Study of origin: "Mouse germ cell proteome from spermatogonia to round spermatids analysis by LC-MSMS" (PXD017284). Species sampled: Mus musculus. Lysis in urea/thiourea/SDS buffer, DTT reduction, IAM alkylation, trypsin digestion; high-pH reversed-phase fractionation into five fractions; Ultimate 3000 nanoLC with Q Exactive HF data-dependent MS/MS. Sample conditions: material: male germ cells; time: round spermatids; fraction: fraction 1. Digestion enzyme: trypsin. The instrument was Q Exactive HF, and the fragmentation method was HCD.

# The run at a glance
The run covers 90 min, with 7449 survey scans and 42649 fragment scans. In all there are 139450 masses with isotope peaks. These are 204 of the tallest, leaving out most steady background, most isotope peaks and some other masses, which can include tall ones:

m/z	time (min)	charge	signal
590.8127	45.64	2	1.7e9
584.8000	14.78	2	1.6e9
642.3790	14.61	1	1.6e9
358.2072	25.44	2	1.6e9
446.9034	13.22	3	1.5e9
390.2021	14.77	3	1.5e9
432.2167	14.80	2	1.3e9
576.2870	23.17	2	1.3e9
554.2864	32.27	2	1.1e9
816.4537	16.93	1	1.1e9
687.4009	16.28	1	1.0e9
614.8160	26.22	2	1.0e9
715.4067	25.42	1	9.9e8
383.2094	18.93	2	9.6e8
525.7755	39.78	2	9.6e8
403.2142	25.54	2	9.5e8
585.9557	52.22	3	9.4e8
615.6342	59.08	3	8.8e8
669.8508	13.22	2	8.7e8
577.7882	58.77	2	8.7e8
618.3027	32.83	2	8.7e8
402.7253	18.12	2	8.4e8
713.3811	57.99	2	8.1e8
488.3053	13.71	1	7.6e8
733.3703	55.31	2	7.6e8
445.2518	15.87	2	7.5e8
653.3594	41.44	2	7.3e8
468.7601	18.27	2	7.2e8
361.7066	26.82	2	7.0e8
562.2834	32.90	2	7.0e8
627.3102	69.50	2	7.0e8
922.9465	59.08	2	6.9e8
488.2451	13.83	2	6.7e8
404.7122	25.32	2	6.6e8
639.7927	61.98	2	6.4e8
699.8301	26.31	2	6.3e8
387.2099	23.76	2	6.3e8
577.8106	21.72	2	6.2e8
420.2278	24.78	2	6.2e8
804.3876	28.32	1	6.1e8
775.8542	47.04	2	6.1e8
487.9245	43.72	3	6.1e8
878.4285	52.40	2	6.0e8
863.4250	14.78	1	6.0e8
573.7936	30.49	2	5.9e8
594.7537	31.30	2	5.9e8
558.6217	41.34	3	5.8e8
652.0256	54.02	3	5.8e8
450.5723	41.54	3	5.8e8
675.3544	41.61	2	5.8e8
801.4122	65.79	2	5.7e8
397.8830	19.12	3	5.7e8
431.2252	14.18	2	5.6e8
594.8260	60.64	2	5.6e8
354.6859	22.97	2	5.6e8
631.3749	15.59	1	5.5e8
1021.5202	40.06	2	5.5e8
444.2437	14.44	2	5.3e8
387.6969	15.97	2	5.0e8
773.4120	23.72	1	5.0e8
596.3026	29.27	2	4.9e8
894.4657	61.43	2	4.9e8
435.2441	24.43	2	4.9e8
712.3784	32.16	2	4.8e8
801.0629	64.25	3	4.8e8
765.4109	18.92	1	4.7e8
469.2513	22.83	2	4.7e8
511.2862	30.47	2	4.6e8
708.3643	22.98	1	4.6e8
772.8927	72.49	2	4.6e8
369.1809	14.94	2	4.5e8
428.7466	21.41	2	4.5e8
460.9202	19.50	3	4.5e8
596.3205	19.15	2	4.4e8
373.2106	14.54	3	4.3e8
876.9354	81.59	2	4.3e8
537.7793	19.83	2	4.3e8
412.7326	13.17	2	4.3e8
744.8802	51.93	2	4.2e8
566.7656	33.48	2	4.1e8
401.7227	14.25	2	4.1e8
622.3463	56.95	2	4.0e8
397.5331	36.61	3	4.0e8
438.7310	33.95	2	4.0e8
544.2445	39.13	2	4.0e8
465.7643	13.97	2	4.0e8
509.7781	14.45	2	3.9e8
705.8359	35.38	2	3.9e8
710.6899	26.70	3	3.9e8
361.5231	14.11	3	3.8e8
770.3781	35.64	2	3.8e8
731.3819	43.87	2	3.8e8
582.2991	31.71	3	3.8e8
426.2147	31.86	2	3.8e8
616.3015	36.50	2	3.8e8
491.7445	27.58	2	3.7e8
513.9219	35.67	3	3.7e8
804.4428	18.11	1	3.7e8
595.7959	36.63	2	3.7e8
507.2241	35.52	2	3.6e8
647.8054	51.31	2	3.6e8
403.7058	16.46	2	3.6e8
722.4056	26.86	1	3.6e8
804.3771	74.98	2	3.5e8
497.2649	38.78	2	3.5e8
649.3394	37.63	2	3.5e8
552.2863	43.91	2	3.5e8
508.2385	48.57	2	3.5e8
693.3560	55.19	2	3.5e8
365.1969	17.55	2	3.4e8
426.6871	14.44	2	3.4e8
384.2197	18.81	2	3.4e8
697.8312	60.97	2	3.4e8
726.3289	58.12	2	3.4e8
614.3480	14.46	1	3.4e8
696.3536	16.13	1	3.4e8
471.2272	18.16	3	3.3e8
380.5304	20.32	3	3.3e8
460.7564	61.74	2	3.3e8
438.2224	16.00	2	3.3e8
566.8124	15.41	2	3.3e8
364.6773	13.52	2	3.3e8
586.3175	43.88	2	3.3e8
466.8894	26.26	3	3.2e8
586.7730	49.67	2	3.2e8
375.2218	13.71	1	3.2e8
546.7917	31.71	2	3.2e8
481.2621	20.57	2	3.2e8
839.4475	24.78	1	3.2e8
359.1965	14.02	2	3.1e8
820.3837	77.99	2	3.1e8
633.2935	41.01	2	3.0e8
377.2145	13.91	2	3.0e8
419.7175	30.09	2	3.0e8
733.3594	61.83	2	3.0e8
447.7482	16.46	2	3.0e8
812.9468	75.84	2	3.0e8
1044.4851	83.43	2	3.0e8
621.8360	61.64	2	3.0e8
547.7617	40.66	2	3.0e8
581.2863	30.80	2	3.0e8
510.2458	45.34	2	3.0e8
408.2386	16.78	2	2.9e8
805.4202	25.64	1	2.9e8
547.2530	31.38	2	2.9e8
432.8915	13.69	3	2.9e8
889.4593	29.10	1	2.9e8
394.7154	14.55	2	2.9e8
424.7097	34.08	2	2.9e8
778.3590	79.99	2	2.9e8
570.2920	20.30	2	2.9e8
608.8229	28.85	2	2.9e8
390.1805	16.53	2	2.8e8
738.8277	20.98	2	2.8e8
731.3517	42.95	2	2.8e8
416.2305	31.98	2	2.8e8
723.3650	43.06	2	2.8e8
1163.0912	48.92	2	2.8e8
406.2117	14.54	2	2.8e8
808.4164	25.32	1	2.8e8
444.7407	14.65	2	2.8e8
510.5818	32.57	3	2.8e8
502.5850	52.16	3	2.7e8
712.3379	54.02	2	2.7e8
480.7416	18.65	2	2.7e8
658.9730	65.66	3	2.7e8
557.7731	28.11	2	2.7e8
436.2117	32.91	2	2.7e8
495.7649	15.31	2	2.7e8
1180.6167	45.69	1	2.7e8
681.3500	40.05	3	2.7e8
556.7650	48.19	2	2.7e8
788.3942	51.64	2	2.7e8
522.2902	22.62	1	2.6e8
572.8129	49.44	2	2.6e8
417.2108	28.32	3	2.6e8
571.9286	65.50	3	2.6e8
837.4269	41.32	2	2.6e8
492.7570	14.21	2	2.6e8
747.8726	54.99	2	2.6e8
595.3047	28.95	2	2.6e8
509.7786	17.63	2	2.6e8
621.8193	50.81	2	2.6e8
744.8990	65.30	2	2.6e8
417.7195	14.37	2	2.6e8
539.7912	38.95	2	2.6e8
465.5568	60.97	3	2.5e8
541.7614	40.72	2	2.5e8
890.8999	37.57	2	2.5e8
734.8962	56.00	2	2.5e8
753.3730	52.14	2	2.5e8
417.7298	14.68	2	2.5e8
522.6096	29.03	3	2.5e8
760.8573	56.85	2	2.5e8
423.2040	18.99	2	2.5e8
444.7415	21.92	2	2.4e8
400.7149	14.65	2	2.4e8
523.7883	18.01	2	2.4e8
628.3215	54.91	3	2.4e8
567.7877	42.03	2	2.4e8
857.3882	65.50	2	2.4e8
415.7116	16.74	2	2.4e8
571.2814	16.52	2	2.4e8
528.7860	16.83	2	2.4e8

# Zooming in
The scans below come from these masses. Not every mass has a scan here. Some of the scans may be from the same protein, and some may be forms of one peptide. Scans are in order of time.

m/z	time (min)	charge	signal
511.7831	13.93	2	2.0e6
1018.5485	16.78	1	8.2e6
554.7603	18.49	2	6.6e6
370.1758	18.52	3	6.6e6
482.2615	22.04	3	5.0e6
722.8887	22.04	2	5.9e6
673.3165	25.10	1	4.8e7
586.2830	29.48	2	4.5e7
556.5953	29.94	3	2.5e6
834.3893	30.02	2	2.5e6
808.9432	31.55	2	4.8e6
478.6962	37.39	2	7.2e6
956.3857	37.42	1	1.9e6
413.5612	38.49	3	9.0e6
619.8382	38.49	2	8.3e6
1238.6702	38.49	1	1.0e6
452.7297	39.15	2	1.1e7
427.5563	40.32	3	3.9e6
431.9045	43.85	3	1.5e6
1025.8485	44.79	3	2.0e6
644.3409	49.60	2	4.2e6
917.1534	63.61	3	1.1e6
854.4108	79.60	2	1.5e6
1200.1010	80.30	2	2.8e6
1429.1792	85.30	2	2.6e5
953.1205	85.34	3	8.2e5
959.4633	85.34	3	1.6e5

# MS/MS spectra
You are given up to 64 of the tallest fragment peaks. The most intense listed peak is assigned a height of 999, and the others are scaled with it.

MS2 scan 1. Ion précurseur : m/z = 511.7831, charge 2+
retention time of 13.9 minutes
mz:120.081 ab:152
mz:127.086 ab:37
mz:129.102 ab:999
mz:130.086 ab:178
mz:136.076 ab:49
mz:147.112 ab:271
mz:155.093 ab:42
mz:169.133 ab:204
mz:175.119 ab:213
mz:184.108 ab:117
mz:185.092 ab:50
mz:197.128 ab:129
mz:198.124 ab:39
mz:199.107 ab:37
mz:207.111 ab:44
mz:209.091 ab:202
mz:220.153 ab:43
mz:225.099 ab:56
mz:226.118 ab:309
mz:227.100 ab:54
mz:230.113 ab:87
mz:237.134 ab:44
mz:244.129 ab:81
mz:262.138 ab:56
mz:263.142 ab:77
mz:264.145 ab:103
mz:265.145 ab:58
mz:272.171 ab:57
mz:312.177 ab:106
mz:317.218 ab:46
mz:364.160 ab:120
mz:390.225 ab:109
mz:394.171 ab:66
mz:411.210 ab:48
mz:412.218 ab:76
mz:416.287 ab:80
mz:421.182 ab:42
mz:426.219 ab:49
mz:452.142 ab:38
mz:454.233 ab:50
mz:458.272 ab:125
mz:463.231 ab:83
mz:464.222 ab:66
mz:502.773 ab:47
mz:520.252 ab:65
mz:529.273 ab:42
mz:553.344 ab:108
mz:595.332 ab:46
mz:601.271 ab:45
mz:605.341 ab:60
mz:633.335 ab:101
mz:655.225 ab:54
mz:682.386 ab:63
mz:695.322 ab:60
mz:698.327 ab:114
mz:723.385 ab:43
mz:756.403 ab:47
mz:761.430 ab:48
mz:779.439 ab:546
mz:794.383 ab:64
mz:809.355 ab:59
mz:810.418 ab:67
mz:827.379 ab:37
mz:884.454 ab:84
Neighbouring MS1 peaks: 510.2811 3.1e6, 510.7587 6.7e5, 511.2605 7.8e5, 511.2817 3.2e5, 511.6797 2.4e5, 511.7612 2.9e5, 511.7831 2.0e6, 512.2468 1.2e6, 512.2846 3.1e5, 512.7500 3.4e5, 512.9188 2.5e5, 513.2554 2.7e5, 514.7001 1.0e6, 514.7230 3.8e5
Peak identities: y1 = 147.112; y3 = 317.218; y4 = 416.287; y5 = 553.344; y6 = 682.386; y7 = 779.439; y7++ = 390.225; b2 = 244.129; y1-H2O = 129.102; y1-NH3 = 130.086; y7-H2O = 761.430; b2-H2O = 226.118; b2-NH3 = 227.100; prec-H2O++ = 502.773; int PEH = 364.160; int PEHV = 463.231; int PEHVG = 520.252; int PEHVGL = 633.335
Top hit: DKPEHVGLK (secure, 99%)
Probable second peptide in the scan: DPSGAHPSVR [z=2] - y1 = 175.119; y4 = 458.272; y5 = 595.332; y7 = 723.385; y8 = 810.418

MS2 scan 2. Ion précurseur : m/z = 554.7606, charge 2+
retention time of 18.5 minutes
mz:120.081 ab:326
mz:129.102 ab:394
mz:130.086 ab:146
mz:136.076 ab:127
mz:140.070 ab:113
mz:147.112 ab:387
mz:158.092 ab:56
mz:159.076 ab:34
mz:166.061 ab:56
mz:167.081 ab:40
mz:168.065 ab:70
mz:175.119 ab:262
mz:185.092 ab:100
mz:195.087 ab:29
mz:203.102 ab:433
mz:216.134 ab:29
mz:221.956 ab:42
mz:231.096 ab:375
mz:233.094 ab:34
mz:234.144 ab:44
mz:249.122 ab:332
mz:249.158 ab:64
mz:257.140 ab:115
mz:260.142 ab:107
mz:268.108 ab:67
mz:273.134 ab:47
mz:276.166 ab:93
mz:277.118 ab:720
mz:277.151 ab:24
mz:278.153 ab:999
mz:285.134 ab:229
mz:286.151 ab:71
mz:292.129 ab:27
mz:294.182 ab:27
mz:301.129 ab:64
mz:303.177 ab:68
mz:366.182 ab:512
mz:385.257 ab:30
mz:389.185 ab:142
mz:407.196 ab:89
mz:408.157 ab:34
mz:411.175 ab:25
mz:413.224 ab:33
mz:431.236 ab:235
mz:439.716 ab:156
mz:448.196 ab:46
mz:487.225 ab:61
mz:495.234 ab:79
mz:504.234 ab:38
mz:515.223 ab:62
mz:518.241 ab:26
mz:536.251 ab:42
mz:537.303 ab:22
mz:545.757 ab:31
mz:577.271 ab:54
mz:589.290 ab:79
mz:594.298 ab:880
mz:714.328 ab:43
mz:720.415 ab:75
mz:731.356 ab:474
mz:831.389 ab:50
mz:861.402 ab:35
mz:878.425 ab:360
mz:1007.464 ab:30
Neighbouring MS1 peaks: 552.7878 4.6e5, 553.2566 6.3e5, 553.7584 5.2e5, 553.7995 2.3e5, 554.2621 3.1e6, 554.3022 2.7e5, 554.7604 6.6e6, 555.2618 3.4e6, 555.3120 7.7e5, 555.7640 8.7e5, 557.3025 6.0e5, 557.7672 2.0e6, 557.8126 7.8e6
Peak identities: y1 = 175.119; y2 = 303.177; y3 = 431.236; y4 = 594.298; y5 = 731.356; y5++ = 366.182; y6 = 878.425; y6++ = 439.716; y7 = 1007.464; y7++ = 504.234; b2 = 231.096; b4 = 515.223; y1-NH3 = 158.092; y2-NH3 = 286.151; y3-H2O = 413.224; y4-NH3 = 577.271; y5-NH3 = 714.328; y6-NH3 = 861.402; y7-H2O++ = 495.234; a2 = 203.102; a4 = 487.225; prec-H2O++ = 545.757; int EF-CO = 249.122; int FH-CO = 257.140; int HY-CO = 273.134; int EF = 277.118; int FH = 285.134; int YQ = 292.129; int HY = 301.129; int FHY = 448.196; imm. F = 120.081; imm. Y = 136.076
Top hit: TEFHYQQR (secure, 99%)

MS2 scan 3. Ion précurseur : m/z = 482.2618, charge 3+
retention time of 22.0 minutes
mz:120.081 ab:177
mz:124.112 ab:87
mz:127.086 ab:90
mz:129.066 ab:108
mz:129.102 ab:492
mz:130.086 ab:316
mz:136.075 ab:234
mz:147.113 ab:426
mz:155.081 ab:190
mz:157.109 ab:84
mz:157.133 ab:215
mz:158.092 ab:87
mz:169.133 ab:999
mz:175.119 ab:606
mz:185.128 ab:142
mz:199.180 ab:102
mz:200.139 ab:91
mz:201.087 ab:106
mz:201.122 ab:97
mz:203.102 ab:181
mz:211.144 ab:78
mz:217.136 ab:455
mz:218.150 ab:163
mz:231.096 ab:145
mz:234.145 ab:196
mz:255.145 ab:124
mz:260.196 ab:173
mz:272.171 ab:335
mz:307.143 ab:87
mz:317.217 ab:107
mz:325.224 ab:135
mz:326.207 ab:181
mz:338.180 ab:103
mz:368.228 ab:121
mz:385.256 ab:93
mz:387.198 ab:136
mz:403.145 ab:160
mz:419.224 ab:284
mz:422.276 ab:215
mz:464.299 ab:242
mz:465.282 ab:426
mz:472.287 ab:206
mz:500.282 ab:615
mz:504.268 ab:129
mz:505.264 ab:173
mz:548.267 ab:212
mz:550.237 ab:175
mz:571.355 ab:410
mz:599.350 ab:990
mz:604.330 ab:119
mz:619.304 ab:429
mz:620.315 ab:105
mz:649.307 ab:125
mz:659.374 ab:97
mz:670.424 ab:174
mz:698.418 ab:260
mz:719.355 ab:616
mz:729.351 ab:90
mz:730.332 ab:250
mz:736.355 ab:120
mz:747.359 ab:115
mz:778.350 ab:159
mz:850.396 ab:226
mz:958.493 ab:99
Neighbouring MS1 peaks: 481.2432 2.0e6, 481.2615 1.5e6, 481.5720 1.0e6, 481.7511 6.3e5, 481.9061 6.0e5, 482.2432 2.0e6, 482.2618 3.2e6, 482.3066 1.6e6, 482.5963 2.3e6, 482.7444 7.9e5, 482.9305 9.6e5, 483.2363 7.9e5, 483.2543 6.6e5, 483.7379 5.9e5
Peak identities: y1 = 147.113; y2 = 234.145; y4 = 419.224; y5 = 548.267; y6 = 619.304; y7 = 747.359; b3 = 387.198; b4 = 500.282; b5 = 599.350; b6 = 698.418; y1-H2O = 129.102; y1-NH3 = 130.086; y7-H2O = 729.351; y7-NH3 = 730.332; b9-NH3++ = 505.264; a4 = 472.287; a5 = 571.355; a6 = 670.424
Top hit: RETIVVQAEGQSK (secure, 99%)

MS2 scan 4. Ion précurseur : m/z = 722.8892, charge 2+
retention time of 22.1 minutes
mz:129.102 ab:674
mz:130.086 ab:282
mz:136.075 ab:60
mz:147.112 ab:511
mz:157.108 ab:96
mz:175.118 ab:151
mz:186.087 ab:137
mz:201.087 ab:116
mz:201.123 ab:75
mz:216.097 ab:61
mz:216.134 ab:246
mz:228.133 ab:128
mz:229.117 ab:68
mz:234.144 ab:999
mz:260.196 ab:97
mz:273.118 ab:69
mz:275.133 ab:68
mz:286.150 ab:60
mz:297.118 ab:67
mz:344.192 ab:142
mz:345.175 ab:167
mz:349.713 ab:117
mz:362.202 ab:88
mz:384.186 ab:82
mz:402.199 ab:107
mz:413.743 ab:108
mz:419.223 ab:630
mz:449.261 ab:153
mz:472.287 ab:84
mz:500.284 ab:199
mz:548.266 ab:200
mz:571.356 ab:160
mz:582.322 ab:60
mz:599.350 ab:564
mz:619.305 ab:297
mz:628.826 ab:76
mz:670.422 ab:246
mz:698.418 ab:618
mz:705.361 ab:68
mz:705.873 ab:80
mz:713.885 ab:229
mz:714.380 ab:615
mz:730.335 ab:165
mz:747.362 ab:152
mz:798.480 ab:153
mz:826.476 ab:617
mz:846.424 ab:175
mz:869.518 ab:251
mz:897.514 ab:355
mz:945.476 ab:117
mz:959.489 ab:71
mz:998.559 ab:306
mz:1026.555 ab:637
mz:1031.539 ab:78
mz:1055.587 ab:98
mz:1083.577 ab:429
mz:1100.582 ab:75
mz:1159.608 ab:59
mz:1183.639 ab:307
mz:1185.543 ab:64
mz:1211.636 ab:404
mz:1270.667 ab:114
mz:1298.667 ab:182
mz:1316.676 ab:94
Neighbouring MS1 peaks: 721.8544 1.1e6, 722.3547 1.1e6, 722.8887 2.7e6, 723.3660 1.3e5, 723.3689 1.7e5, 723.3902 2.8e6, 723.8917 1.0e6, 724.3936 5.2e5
Same neutral mass as scan 3, at another charge and at about the same time. Shared peaks include that scan's b5, b6, y1, y2, y4, y5, y6 and y7.
Peak identities: y1 = 147.112; y2 = 234.144; y3 = 362.202; y4 = 419.223; y5 = 548.266; y6 = 619.305; y7 = 747.362; y8 = 846.424; b2 = 286.150; b4 = 500.284; b5 = 599.350; b6 = 698.418; b6++ = 349.713; b7 = 826.476; b7++ = 413.743; b8 = 897.514; b8++ = 449.261; b9 = 1026.555; b10 = 1083.577; b11 = 1211.636; b12 = 1298.667; y1-H2O = 129.102; y1-NH3 = 130.086; y2-H2O = 216.134; y3-H2O = 344.192; y3-NH3 = 345.175; y4-NH3 = 402.199; y7-NH3 = 730.335; y12-H2O = 1270.667; b5-NH3 = 582.322; a4 = 472.287; a5 = 571.356; a6 = 670.422; a7 = 798.480; a8 = 869.518; a9 = 998.559; a10 = 1055.587; a11 = 1183.639; prec-H2O++ = 713.885; prec-NH3++ = 714.380; int GQ = 186.087; int AE = 201.087; int QS = 216.097; int VQ = 228.133; int GQS = 273.118
Top hit: RETIVVQAEGQSK (secure, 99%)

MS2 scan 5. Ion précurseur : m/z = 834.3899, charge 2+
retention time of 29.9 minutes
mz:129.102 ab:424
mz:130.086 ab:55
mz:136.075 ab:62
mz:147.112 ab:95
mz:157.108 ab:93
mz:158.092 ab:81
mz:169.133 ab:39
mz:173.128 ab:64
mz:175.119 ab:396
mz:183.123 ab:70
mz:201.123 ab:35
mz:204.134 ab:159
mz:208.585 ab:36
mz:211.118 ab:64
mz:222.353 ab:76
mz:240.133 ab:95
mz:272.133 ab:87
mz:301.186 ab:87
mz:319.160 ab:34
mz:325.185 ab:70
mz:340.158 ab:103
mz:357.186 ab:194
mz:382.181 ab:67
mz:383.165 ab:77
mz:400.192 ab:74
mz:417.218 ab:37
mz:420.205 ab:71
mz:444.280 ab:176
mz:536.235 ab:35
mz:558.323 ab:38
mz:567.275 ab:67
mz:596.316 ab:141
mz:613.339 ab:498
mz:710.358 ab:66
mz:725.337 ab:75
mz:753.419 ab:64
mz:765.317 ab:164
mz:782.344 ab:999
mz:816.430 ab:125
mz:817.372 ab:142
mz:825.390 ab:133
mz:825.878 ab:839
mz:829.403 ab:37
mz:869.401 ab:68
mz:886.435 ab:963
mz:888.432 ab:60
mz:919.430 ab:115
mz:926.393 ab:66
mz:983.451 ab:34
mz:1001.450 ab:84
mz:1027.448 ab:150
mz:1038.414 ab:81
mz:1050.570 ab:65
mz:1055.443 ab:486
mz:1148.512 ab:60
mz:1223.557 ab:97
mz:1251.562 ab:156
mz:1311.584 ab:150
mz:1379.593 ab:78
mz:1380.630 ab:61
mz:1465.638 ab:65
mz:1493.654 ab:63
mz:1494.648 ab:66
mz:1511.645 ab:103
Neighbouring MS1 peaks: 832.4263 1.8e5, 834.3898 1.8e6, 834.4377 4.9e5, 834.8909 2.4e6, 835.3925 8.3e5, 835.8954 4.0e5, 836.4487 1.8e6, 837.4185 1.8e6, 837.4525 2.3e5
Peak identities: y1 = 175.119; y3 = 417.218; y5 = 613.339; y7 = 829.403; y8 = 886.435; y9 = 1001.450; y10 = 1148.512; y11 = 1311.584; y13 = 1511.645; b3 = 357.186; b6 = 782.344; b8 = 926.393; b9 = 1055.443; b11 = 1251.562; b12 = 1379.593; b13 = 1493.654; y1-H2O = 157.108; y1-NH3 = 158.092; y2-NH3 = 272.133; y3-NH3 = 400.192; y5-NH3 = 596.316; y8-NH3 = 869.401; y9-H2O = 983.451; y13-NH3 = 1494.648; b2-NH3 = 211.118; b3-NH3 = 340.158; b6-NH3 = 765.317; b9-NH3 = 1038.414; a9 = 1027.448; a11 = 1223.557; prec-H2O++ = 825.390; prec-NH3++ = 825.878; int PVQ = 325.185; imm. Y = 136.075
Top hit: RAEYFDGSEPVQNR (secure, 99%)

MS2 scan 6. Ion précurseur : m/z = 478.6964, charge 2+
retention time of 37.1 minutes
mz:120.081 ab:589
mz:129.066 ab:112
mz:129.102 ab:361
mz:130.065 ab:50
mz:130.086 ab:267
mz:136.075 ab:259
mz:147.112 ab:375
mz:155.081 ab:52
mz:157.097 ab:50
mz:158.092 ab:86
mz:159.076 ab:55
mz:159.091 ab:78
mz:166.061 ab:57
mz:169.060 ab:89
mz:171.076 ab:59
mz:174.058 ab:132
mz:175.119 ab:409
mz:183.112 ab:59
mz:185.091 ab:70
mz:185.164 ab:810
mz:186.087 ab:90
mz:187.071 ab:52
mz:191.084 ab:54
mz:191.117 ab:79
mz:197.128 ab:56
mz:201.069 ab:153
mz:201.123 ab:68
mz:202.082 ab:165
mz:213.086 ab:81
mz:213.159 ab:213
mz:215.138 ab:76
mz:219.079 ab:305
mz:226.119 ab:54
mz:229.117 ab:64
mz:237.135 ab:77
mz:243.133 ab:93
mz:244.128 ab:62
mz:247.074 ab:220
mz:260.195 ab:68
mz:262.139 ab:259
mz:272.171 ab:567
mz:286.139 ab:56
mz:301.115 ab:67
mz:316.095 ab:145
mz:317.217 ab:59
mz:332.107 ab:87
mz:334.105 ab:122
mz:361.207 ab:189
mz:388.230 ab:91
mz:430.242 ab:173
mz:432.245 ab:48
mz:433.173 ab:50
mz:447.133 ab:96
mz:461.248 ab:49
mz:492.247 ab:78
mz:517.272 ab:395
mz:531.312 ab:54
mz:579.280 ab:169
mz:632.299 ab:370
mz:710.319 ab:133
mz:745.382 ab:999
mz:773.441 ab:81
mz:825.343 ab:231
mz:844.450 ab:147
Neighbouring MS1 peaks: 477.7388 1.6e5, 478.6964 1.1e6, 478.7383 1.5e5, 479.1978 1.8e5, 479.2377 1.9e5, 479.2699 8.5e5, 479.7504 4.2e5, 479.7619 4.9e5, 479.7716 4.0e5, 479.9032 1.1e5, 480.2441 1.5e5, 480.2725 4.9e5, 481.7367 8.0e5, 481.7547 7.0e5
Peak identities: y1 = 147.112; y2 = 262.139; y3 = 361.207; y4 = 492.247; y5 = 579.280; y6 = 710.319; y7 = 825.343; b2 = 247.074; y1-H2O = 129.102; y1-NH3 = 130.086; y2-H2O = 244.128; b4-H2O = 447.133; a2 = 219.079; int DMS-H2O = 316.095; int DMS = 334.105; int SMVD = 433.173
Top hit: MDMSMVDK (secure, 99%)
Probable second peptide in the scan: LVLDENVR [z=2] - y1 = 175.119; b2 = 213.159; y3 = 388.230; y4 = 517.272; y5 = 632.299; y6 = 745.382; y7 = 844.450

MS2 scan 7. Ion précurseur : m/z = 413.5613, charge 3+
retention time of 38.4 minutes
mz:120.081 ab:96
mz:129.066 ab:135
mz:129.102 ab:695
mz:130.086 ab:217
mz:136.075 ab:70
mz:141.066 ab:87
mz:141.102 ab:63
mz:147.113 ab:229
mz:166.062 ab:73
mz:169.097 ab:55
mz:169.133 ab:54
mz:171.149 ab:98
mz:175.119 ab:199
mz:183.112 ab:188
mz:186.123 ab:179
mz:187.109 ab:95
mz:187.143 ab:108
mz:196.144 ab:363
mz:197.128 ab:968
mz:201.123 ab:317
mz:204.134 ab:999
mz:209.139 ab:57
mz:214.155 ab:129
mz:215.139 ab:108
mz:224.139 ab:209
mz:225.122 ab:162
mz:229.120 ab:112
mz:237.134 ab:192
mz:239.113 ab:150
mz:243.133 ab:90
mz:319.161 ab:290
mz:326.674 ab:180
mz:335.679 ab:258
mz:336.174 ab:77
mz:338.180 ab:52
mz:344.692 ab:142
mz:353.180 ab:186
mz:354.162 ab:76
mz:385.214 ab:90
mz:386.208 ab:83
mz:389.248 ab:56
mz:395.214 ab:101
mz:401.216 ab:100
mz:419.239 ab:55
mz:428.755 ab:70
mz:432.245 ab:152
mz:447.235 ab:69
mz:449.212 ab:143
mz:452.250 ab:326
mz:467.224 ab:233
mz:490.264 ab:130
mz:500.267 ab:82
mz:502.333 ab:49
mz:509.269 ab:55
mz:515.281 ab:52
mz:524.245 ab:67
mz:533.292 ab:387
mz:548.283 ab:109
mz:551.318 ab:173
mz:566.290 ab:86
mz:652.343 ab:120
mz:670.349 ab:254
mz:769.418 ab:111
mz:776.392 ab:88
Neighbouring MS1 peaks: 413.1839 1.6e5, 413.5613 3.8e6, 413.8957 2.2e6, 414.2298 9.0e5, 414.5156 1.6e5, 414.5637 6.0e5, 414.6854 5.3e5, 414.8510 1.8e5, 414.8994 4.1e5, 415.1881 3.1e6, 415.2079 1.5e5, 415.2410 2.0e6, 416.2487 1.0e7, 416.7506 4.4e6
Peak identities: y1 = 147.113; y2 = 204.134; y3 = 319.161; y4 = 432.245; y5 = 533.292; y6 = 670.349; y6++ = 335.679; y7 = 769.418; y7++ = 385.214; y1-H2O = 129.102; y1-NH3 = 130.086; y2-H2O = 186.123; y2-NH3 = 187.109; y5-H2O = 515.281; y6-H2O = 652.343; y6-H2O++ = 326.674; y9-H2O++ = 490.264; b2-H2O = 224.139; b2-NH3 = 225.122; b3-H2O = 353.180; b3-NH3 = 354.162; b4-H2O = 452.250; b5-H2O = 551.318; b6-H2O++ = 344.692; b7-H2O++ = 395.214; b9-H2O++ = 509.269; a2 = 214.155; int TL-CO = 187.143; int TL-H2O = 197.128; int EV-CO = 201.123; int VH-CO = 209.139; int TL = 215.139; int EV = 229.120; int VH = 237.134; int HT = 239.113; int LE = 243.133; int VHT = 338.180; int HTLD = 467.224
Top hit: QLEVVHTLDGK (secure, 99%)

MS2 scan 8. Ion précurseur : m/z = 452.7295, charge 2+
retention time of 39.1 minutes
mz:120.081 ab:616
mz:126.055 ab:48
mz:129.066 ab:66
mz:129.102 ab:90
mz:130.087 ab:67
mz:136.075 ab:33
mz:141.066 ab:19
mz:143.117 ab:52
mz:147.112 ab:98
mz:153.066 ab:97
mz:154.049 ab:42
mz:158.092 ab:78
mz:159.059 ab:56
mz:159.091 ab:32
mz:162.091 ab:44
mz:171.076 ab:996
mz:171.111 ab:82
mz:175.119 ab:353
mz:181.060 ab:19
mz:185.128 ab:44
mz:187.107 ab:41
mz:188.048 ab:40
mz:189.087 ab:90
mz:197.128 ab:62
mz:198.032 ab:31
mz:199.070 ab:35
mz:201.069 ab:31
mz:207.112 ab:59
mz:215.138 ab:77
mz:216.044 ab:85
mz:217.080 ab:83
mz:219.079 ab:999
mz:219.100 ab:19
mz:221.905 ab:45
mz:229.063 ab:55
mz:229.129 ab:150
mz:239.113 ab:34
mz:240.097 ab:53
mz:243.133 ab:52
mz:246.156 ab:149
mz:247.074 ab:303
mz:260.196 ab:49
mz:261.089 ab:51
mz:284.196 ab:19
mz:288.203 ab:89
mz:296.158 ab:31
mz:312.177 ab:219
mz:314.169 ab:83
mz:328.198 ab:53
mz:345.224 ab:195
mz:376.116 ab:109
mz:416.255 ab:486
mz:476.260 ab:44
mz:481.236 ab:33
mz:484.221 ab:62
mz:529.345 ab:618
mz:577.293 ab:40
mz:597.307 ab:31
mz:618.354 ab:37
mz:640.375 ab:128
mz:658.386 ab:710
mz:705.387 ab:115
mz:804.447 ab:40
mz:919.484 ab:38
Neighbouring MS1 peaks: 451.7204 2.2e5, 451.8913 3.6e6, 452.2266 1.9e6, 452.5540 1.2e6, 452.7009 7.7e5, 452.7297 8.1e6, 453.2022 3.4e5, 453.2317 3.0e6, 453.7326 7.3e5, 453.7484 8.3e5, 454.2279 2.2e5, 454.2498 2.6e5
Peak identities: y1 = 175.119; y2 = 246.156; y3 = 345.224; y5 = 529.345; y6 = 658.386; b2 = 247.074; b3 = 376.116; y1-NH3 = 158.092; y2-NH3 = 229.129; y3-NH3 = 328.198; y6-H2O = 640.375; b2-H2O = 229.063; a2 = 219.079; int AV-CO = 143.117; int AV = 171.111; int LA = 185.128; int EL-CO = 215.138; int EL = 243.133; int ME = 261.089; int LAV = 284.196; int ELA-H2O = 296.158; int ELA = 314.169
Top hit: DMELAVAR (secure, 99%)

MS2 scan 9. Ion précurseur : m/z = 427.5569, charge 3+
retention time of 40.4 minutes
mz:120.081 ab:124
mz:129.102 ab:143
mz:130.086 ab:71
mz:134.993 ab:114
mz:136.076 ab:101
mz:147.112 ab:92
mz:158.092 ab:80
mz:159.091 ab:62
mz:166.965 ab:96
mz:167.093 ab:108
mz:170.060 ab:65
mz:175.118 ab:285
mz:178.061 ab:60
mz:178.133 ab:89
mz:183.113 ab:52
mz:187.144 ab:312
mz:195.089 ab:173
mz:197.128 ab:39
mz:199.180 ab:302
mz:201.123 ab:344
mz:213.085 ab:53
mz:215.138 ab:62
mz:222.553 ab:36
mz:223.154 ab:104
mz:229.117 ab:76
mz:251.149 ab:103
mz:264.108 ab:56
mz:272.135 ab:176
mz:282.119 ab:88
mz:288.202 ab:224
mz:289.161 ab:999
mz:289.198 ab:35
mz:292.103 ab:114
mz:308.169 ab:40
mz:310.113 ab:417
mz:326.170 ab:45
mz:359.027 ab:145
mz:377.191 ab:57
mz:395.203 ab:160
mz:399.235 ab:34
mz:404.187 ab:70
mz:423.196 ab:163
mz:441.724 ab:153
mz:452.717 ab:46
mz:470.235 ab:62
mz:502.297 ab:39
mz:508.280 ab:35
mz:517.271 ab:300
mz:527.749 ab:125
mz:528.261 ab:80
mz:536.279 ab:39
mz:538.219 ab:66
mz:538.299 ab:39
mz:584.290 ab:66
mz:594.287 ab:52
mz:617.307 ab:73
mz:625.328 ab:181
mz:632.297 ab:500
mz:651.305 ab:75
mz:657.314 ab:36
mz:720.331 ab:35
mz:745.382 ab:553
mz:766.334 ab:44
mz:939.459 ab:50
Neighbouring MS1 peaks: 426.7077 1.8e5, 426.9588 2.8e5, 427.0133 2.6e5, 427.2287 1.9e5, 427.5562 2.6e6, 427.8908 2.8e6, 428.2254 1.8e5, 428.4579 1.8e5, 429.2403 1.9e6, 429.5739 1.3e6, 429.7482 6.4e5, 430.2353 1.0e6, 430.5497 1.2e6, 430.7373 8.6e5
Peak identities: y1 = 175.118; y2 = 289.161; y3 = 404.187; y4 = 517.271; y5 = 632.297; y6 = 745.382; y7++ = 441.724; y8 = 939.459; y8++ = 470.235; y9++ = 527.749; y10++ = 584.290; b5 = 536.279; y1-NH3 = 158.092; y2-NH3 = 272.135; a2 = 199.180; int GH-CO = 167.093; int GH = 195.089; int IN[Deamidated]-CO = 201.123; int HL-CO = 223.154; int IN[Deamidated] = 229.117; int HL = 251.149; int GHL = 308.169; int N[Deamidated]GH = 310.113; int IN[Deamidated]GH = 423.196
Top hit: IIN[Deamidated]GHLDLDNR (secure, 99%)

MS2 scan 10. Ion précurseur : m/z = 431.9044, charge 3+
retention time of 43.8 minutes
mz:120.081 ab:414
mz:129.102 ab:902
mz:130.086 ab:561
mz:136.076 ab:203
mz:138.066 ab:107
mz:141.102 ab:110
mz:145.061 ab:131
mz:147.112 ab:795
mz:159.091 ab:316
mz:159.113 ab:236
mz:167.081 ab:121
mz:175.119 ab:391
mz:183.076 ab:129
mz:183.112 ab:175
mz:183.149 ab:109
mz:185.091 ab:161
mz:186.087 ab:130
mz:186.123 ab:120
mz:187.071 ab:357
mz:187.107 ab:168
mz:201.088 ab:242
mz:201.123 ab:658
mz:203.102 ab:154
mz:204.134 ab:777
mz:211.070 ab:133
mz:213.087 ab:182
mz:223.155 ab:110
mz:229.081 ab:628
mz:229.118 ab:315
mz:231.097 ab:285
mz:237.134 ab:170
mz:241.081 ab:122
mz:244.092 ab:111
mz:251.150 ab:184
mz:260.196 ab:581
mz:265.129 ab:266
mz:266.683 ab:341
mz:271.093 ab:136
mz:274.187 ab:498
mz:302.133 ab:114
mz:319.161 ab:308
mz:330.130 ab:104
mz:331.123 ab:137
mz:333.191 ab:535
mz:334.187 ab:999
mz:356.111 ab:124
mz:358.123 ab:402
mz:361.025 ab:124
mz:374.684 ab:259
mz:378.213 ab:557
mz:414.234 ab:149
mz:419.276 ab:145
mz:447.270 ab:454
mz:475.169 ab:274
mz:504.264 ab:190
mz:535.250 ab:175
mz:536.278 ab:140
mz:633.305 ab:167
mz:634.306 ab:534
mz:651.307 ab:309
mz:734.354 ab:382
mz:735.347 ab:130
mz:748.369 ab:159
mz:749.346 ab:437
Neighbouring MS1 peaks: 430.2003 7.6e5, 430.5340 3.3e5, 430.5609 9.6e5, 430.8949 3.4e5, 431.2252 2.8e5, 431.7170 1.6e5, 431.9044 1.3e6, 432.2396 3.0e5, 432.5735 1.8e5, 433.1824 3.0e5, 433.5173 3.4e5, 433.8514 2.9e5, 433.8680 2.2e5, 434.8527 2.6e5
Peak identities: y1 = 147.112; y2 = 260.196; y4 = 504.264; y5 = 633.305; y6 = 734.354; b3 = 334.187; b4 = 447.270; y1-H2O = 129.102; y1-NH3 = 130.086; a4 = 419.276; int TEED = 475.169
Top hit: PVHLITEEDLK (secure, 99%)

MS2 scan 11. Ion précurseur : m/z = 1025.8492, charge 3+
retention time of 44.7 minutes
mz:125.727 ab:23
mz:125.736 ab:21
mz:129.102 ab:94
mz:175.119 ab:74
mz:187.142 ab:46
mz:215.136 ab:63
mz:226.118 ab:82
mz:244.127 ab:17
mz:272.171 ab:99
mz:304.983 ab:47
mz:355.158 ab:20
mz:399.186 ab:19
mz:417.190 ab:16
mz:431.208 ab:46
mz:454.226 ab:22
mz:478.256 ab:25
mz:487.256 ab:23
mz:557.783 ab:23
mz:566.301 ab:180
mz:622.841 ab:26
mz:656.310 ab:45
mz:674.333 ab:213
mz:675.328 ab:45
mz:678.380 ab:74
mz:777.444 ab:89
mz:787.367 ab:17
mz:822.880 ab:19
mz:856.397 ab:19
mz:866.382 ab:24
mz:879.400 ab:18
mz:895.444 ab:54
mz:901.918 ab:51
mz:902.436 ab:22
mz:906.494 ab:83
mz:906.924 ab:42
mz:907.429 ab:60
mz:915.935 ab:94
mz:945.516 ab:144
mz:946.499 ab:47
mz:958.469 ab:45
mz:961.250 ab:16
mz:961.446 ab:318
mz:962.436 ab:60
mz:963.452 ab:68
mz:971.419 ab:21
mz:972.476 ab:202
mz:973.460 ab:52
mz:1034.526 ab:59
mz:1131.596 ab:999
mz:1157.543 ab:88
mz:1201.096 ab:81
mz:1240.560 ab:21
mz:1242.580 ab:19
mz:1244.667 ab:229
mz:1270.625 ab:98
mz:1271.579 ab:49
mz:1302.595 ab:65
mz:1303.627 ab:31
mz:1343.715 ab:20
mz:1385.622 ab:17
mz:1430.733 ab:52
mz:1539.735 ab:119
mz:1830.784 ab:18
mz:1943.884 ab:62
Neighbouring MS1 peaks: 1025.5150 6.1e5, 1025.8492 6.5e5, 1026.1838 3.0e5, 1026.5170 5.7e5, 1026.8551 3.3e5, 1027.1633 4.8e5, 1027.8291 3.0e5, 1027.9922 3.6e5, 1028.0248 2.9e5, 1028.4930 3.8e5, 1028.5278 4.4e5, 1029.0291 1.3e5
Peak identities: none
Top hit: no reliable match

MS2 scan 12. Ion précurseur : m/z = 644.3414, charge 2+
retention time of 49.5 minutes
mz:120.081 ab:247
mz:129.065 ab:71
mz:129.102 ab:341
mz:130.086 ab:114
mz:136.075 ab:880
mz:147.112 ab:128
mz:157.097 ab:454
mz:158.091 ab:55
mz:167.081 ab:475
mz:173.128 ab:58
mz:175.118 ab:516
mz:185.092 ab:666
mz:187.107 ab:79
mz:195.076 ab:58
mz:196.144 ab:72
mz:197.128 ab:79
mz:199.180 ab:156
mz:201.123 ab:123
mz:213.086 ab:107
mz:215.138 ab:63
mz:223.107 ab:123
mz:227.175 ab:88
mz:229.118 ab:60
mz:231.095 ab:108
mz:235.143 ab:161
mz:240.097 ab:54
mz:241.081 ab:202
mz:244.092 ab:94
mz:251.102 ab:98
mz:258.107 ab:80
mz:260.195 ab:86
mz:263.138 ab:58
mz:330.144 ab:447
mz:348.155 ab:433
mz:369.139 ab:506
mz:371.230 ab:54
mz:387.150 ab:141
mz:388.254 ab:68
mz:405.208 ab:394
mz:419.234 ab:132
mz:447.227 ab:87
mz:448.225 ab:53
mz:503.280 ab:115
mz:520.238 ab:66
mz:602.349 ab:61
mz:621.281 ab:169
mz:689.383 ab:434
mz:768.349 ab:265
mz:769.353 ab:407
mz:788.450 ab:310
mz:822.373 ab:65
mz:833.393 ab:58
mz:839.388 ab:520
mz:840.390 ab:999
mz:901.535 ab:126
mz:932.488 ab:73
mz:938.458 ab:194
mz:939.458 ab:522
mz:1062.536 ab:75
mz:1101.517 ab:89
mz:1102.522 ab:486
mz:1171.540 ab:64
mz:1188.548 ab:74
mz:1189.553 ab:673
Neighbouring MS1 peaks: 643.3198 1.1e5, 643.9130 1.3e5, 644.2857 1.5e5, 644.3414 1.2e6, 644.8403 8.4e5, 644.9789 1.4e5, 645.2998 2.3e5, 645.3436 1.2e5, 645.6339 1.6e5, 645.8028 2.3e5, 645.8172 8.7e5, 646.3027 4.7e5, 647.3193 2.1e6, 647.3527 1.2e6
Peak identities: y1 = 147.112; y2 = 260.195; y3 = 388.254; y4 = 503.280; y5 = 602.349; y6 = 689.383; y7 = 788.450; y8 = 901.535; b3 = 387.150; y1-H2O = 129.102; y1-NH3 = 130.086; y3-NH3 = 371.230; b2-H2O = 241.081; b3-H2O = 369.139; a2 = 231.095
Top hit: EEQLVSVDQLK (secure, 99%)

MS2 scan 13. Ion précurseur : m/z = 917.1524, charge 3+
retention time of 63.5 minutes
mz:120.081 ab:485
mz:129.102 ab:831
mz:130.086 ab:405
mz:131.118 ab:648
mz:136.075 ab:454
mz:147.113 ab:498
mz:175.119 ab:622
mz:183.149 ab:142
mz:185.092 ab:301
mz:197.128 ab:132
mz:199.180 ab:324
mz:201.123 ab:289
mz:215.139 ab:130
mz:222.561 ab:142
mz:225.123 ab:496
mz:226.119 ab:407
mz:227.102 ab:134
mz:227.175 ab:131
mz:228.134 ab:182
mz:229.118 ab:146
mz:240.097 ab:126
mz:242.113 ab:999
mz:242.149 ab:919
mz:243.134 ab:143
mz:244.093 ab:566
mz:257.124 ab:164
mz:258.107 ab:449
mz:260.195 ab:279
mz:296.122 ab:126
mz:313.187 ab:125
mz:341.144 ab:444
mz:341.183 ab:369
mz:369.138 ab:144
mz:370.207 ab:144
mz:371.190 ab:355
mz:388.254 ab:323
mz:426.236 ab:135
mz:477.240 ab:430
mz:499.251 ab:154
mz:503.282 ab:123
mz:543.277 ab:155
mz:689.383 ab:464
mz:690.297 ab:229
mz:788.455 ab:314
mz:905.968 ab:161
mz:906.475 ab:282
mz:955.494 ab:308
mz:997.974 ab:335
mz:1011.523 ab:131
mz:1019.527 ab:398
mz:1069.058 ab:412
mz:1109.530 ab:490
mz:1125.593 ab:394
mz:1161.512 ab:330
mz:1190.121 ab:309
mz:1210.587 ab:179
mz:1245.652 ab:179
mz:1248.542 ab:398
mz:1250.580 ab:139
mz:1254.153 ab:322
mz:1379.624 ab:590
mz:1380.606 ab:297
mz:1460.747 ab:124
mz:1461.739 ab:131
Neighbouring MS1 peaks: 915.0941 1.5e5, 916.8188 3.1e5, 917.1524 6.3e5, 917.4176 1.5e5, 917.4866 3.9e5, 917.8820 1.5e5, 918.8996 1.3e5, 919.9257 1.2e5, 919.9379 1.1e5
Peak identities: y1 = 147.113; y2 = 260.195; y3 = 388.254; y4 = 503.282; y6 = 689.383; y7 = 788.455; y15++ = 905.968; y16++ = 955.494; y17++ = 1019.527; y18++ = 1069.058; y19++ = 1125.593; y20++ = 1190.121; y21++ = 1254.153; b2 = 242.149; b3 = 370.207; b4 = 499.251; y1-H2O = 129.102; y1-NH3 = 130.086; y21-NH3++ = 1245.652; b2-NH3 = 225.123; int QEL = 371.190; y15++ 13C = 906.475
Top hit: LQQELVQVTHEREEQLVSVDQLK via the M+1 peak (secure, 99%)

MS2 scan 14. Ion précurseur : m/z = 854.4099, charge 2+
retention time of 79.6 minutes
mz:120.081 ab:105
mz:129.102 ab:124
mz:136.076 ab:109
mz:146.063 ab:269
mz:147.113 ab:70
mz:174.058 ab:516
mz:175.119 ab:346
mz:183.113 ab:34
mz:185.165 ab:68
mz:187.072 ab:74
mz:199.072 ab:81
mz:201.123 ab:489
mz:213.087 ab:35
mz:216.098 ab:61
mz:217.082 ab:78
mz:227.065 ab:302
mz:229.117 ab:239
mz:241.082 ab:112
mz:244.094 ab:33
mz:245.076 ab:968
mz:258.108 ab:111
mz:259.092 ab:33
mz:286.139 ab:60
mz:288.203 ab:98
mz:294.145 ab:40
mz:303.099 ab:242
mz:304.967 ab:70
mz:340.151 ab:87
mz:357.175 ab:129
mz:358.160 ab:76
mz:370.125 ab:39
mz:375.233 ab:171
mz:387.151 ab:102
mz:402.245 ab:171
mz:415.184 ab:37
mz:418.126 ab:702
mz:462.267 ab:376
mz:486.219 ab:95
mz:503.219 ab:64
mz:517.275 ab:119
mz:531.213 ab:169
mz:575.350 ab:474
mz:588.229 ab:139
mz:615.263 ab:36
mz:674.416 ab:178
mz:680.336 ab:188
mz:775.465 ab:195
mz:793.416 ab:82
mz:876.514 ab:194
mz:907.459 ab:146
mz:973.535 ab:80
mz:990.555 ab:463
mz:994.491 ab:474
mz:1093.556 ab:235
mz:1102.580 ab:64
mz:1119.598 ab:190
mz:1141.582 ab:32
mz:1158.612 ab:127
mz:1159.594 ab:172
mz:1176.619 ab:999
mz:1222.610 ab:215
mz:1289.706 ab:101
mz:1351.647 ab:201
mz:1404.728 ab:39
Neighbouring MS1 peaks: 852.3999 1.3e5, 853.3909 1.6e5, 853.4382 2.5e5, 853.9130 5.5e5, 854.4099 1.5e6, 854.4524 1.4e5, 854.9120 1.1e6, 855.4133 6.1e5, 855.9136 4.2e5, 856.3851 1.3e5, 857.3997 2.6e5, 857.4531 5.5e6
Peak identities: y1 = 175.119; y2 = 288.203; y3 = 402.245; y4 = 517.275; y5 = 680.336; y6 = 793.416; y7 = 907.459; y8 = 994.491; y9 = 1093.556; y10 = 1222.610; y11 = 1351.647; b2 = 229.117; b3 = 357.175; b4 = 486.219; b5 = 615.263; b3-NH3 = 340.151; a2 = 201.123; int EEV = 358.160; int QEE = 387.151; imm. Y = 136.076
Top hit: DLQEEVSNLYN[Deamidated]NIR (secure, 98%)

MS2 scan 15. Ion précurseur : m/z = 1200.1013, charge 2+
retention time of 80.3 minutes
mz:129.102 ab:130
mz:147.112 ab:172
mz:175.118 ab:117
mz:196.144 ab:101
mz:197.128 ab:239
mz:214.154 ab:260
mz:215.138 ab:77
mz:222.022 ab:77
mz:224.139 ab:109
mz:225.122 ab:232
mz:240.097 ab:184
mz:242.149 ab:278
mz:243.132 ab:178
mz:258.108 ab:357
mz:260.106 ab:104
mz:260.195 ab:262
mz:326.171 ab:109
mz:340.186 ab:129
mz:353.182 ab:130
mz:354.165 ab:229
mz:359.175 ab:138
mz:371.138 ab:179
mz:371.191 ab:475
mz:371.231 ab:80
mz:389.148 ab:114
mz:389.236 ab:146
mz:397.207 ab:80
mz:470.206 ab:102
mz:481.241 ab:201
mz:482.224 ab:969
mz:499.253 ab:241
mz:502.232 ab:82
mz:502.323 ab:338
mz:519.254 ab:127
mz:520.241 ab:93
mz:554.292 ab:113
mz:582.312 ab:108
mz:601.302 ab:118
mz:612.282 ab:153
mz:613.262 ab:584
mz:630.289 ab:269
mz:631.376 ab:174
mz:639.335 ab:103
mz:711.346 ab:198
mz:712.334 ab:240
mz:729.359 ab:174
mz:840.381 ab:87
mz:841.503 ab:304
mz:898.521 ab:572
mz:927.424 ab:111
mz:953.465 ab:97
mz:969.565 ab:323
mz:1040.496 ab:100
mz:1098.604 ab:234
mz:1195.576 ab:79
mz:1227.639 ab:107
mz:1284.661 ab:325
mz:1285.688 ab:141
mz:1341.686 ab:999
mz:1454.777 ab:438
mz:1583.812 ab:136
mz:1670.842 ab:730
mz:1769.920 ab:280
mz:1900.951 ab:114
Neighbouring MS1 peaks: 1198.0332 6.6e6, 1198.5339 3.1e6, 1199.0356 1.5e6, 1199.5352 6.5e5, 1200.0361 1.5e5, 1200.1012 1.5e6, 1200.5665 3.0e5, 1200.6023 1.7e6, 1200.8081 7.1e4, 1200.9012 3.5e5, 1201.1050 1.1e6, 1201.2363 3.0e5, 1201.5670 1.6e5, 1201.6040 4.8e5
Peak identities: y1 = 147.112; y2 = 260.195; y3 = 389.236; y4 = 502.323; y7 = 841.503; y8 = 898.521; y9 = 969.565; y10 = 1098.604; y11 = 1227.639; y12 = 1284.661; y13 = 1341.686; y14 = 1454.777; y15 = 1583.812; y16 = 1670.842; y17 = 1769.920; y18 = 1900.951; b2 = 242.149; b3 = 371.191; b4 = 499.253; b5 = 630.289; b6 = 729.359; y1-H2O = 129.102; y3-H2O = 371.231; b2-H2O = 224.139; b2-NH3 = 225.122; b3-H2O = 353.182; b3-NH3 = 354.165; b4-H2O = 481.241; b4-NH3 = 482.224; b5-H2O = 612.282; b5-NH3 = 613.262; b6-H2O = 711.346; b6-NH3 = 712.334; b8-H2O = 927.424; b9-H2O = 1040.496; a2 = 214.154; int LE-CO = 215.138; int EQ-H2O = 240.097; int LE = 243.132; int EQ = 258.108; int QM = 260.106; int PLE = 340.186; int QMV = 359.175; int EQM-H2O = 371.138; int EQM = 389.148; int GPLE = 397.207; int LEQM = 502.232; int PLELE = 582.312
Top hit: QLEQMVSELGGEEAGPLELEIK (secure, 99%)

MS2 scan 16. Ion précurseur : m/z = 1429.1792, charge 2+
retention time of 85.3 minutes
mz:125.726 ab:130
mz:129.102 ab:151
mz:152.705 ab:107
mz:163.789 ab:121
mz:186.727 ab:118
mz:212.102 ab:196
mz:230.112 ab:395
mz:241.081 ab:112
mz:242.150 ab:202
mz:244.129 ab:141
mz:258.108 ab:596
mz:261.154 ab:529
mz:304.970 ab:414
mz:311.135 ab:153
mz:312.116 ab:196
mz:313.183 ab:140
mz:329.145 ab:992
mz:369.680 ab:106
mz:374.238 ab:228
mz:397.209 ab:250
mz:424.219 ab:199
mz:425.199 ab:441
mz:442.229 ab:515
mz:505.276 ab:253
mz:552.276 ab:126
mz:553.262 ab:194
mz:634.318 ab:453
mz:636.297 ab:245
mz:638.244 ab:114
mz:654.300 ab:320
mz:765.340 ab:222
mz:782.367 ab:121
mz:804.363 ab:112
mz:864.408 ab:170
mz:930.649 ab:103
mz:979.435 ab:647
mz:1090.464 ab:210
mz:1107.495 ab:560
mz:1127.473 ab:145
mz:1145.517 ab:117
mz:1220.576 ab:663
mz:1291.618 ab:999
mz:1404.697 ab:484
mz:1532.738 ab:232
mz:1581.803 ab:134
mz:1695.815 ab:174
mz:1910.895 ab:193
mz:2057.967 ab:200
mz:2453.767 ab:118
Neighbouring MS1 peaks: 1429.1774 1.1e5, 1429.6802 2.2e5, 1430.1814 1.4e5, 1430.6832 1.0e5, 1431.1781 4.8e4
Peak identities: y2 = 261.154; y3 = 374.238; y4 = 505.276; y5 = 634.318; y7 = 864.408; y8 = 979.435; y9 = 1107.495; y10 = 1220.576; y11 = 1291.618; y12 = 1404.697; y13 = 1532.738; y14 = 1695.815; y16 = 1910.895; y17 = 2057.967; b2 = 258.108; b3 = 329.145; b4 = 442.229; y1-H2O = 129.102; y2-NH3 = 244.129; y9-NH3 = 1090.464; b2-NH3 = 241.081; b3-H2O = 311.135; b3-NH3 = 312.116; b4-H2O = 424.219; b4-NH3 = 425.199; b5-H2O = 552.276; b5-NH3 = 553.262; b6-NH3 = 654.300; b7-H2O = 782.367; b10-NH3 = 1145.517; a2 = 230.112; int LQ = 242.150; int ALQ = 313.183
Top hit: QEALQTEFNTYQLALQDTEEMLNK (secure, 99%)

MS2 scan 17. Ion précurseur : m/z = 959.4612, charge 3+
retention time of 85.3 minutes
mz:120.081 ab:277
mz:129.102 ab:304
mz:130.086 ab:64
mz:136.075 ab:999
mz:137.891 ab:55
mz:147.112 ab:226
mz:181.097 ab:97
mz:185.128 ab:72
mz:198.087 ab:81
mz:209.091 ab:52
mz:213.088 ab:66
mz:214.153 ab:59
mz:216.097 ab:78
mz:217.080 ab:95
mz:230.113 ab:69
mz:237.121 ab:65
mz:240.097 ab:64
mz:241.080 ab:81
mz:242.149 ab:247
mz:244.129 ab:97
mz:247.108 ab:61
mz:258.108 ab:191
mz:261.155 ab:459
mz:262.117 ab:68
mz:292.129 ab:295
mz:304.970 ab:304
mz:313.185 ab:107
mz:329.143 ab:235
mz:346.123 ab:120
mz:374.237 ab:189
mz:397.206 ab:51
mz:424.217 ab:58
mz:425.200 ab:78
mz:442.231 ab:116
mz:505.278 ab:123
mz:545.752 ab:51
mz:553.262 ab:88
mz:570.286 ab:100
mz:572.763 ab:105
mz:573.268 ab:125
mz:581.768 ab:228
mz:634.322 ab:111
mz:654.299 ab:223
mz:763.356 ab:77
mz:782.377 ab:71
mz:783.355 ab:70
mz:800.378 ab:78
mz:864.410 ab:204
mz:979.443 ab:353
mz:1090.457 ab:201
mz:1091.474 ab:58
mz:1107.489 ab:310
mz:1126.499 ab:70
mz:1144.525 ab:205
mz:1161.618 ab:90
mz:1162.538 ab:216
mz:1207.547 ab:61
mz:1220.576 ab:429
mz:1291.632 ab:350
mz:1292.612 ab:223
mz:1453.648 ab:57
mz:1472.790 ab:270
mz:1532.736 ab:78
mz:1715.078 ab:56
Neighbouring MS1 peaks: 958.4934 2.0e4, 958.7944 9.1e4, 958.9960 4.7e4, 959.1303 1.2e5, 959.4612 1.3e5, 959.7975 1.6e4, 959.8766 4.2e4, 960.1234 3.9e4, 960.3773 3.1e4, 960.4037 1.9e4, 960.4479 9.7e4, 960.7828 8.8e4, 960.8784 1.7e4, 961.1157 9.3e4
Peak identities: y1 = 147.112; y2 = 261.155; y3 = 374.237; y11++ = 654.299; b2 = 258.108; b3 = 329.143; b4 = 442.231; b5 = 570.286; b7 = 800.378; b10 = 1162.538; b12 = 1453.648; y1-H2O = 129.102; y1-NH3 = 130.086; y2-NH3 = 244.129; y20-H2O++ = 1207.547; b2-H2O = 240.097; b2-NH3 = 241.080; b4-H2O = 424.217; b4-NH3 = 425.200; b5-NH3 = 553.262; b7-H2O = 782.377; b7-NH3 = 783.355; b10-H2O = 1144.525; a2 = 230.113; int AL = 185.128; int NT-H2O = 198.087; int LQ-CO = 214.153; int NT = 216.097; int DT = 217.080; int LQ = 242.149; int FN = 262.117; int YQ = 292.129; int ALQ = 313.185; int DTE = 346.123; imm. F = 120.081; imm. Y = 136.075
Top hit: QEALQTEFNTYQLALQDTEEM[Oxidation]LNK via the M+3 peak (probable, 85%) or QEALQTEFNTYQLALQ[Deamidated]DTEEM[Oxidation]LNK via the M+2 peak (outside chance, 5%)

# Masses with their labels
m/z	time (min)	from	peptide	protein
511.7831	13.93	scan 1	DKPEHVGLK	Isca1
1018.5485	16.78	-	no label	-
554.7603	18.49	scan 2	TEFHYQQR	Ccdc40
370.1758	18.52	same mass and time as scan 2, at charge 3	TEFHYQQR	Ccdc40
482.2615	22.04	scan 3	RETIVVQAEGQSK	Ccdc40
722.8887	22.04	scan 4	RETIVVQAEGQSK	Ccdc40
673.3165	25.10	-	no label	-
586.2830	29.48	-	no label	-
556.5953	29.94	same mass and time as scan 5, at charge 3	RAEYFDGSEPVQNR	Xab2
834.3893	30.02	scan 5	RAEYFDGSEPVQNR	Xab2
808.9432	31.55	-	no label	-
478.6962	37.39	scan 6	MDMSMVDK	Ccdc40
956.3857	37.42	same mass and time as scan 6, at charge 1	MDMSMVDK	Ccdc40
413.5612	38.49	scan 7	QLEVVHTLDGK	Ufl1
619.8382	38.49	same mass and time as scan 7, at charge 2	QLEVVHTLDGK	Ufl1
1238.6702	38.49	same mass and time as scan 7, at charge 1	QLEVVHTLDGK	Ufl1
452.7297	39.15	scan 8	DMELAVAR	Ccdc40
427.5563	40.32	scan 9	IIN[Deamidated]GHLDLDNR	Ufl1
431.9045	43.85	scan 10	PVHLITEEDLK	Ufl1
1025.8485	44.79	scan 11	no label	-
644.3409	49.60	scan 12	EEQLVSVDQLK	Ccdc40
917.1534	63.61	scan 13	LQQELVQVTHEREEQLVSVDQLK via the M+1 peak	Ccdc40
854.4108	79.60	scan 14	DLQEEVSNLYN[Deamidated]NIR	Ufl1
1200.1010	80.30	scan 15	QLEQMVSELGGEEAGPLELEIK	Ccdc40
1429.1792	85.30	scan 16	QEALQTEFNTYQLALQDTEEMLNK	Ccdc40
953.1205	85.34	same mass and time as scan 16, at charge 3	QEALQTEFNTYQLALQDTEEMLNK	Ccdc40
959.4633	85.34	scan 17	QEALQTEFNTYQLALQDTEEM[Oxidation]LNK via the M+3 peak	Ccdc40

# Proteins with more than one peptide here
- Scans 2, 3, 4, 6, 8, 12, 13, 15, 16 and 17: 8 peptides of Coiled-coil domain-containing protein 40 (Ccdc40, Q8BI79). These scans cover residues 626-649, 678-685, 786-807, 830-852, 1010-1030 and 1039-1046 of its 1192 residues.
- Scans 7, 9, 10 and 14: 4 peptides of E3 UFM1-protein ligase 1 (Ufl1, Q8CCJ3). These scans cover residues 44-54, 164-174, 392-402 and 538-551 of its 793 residues.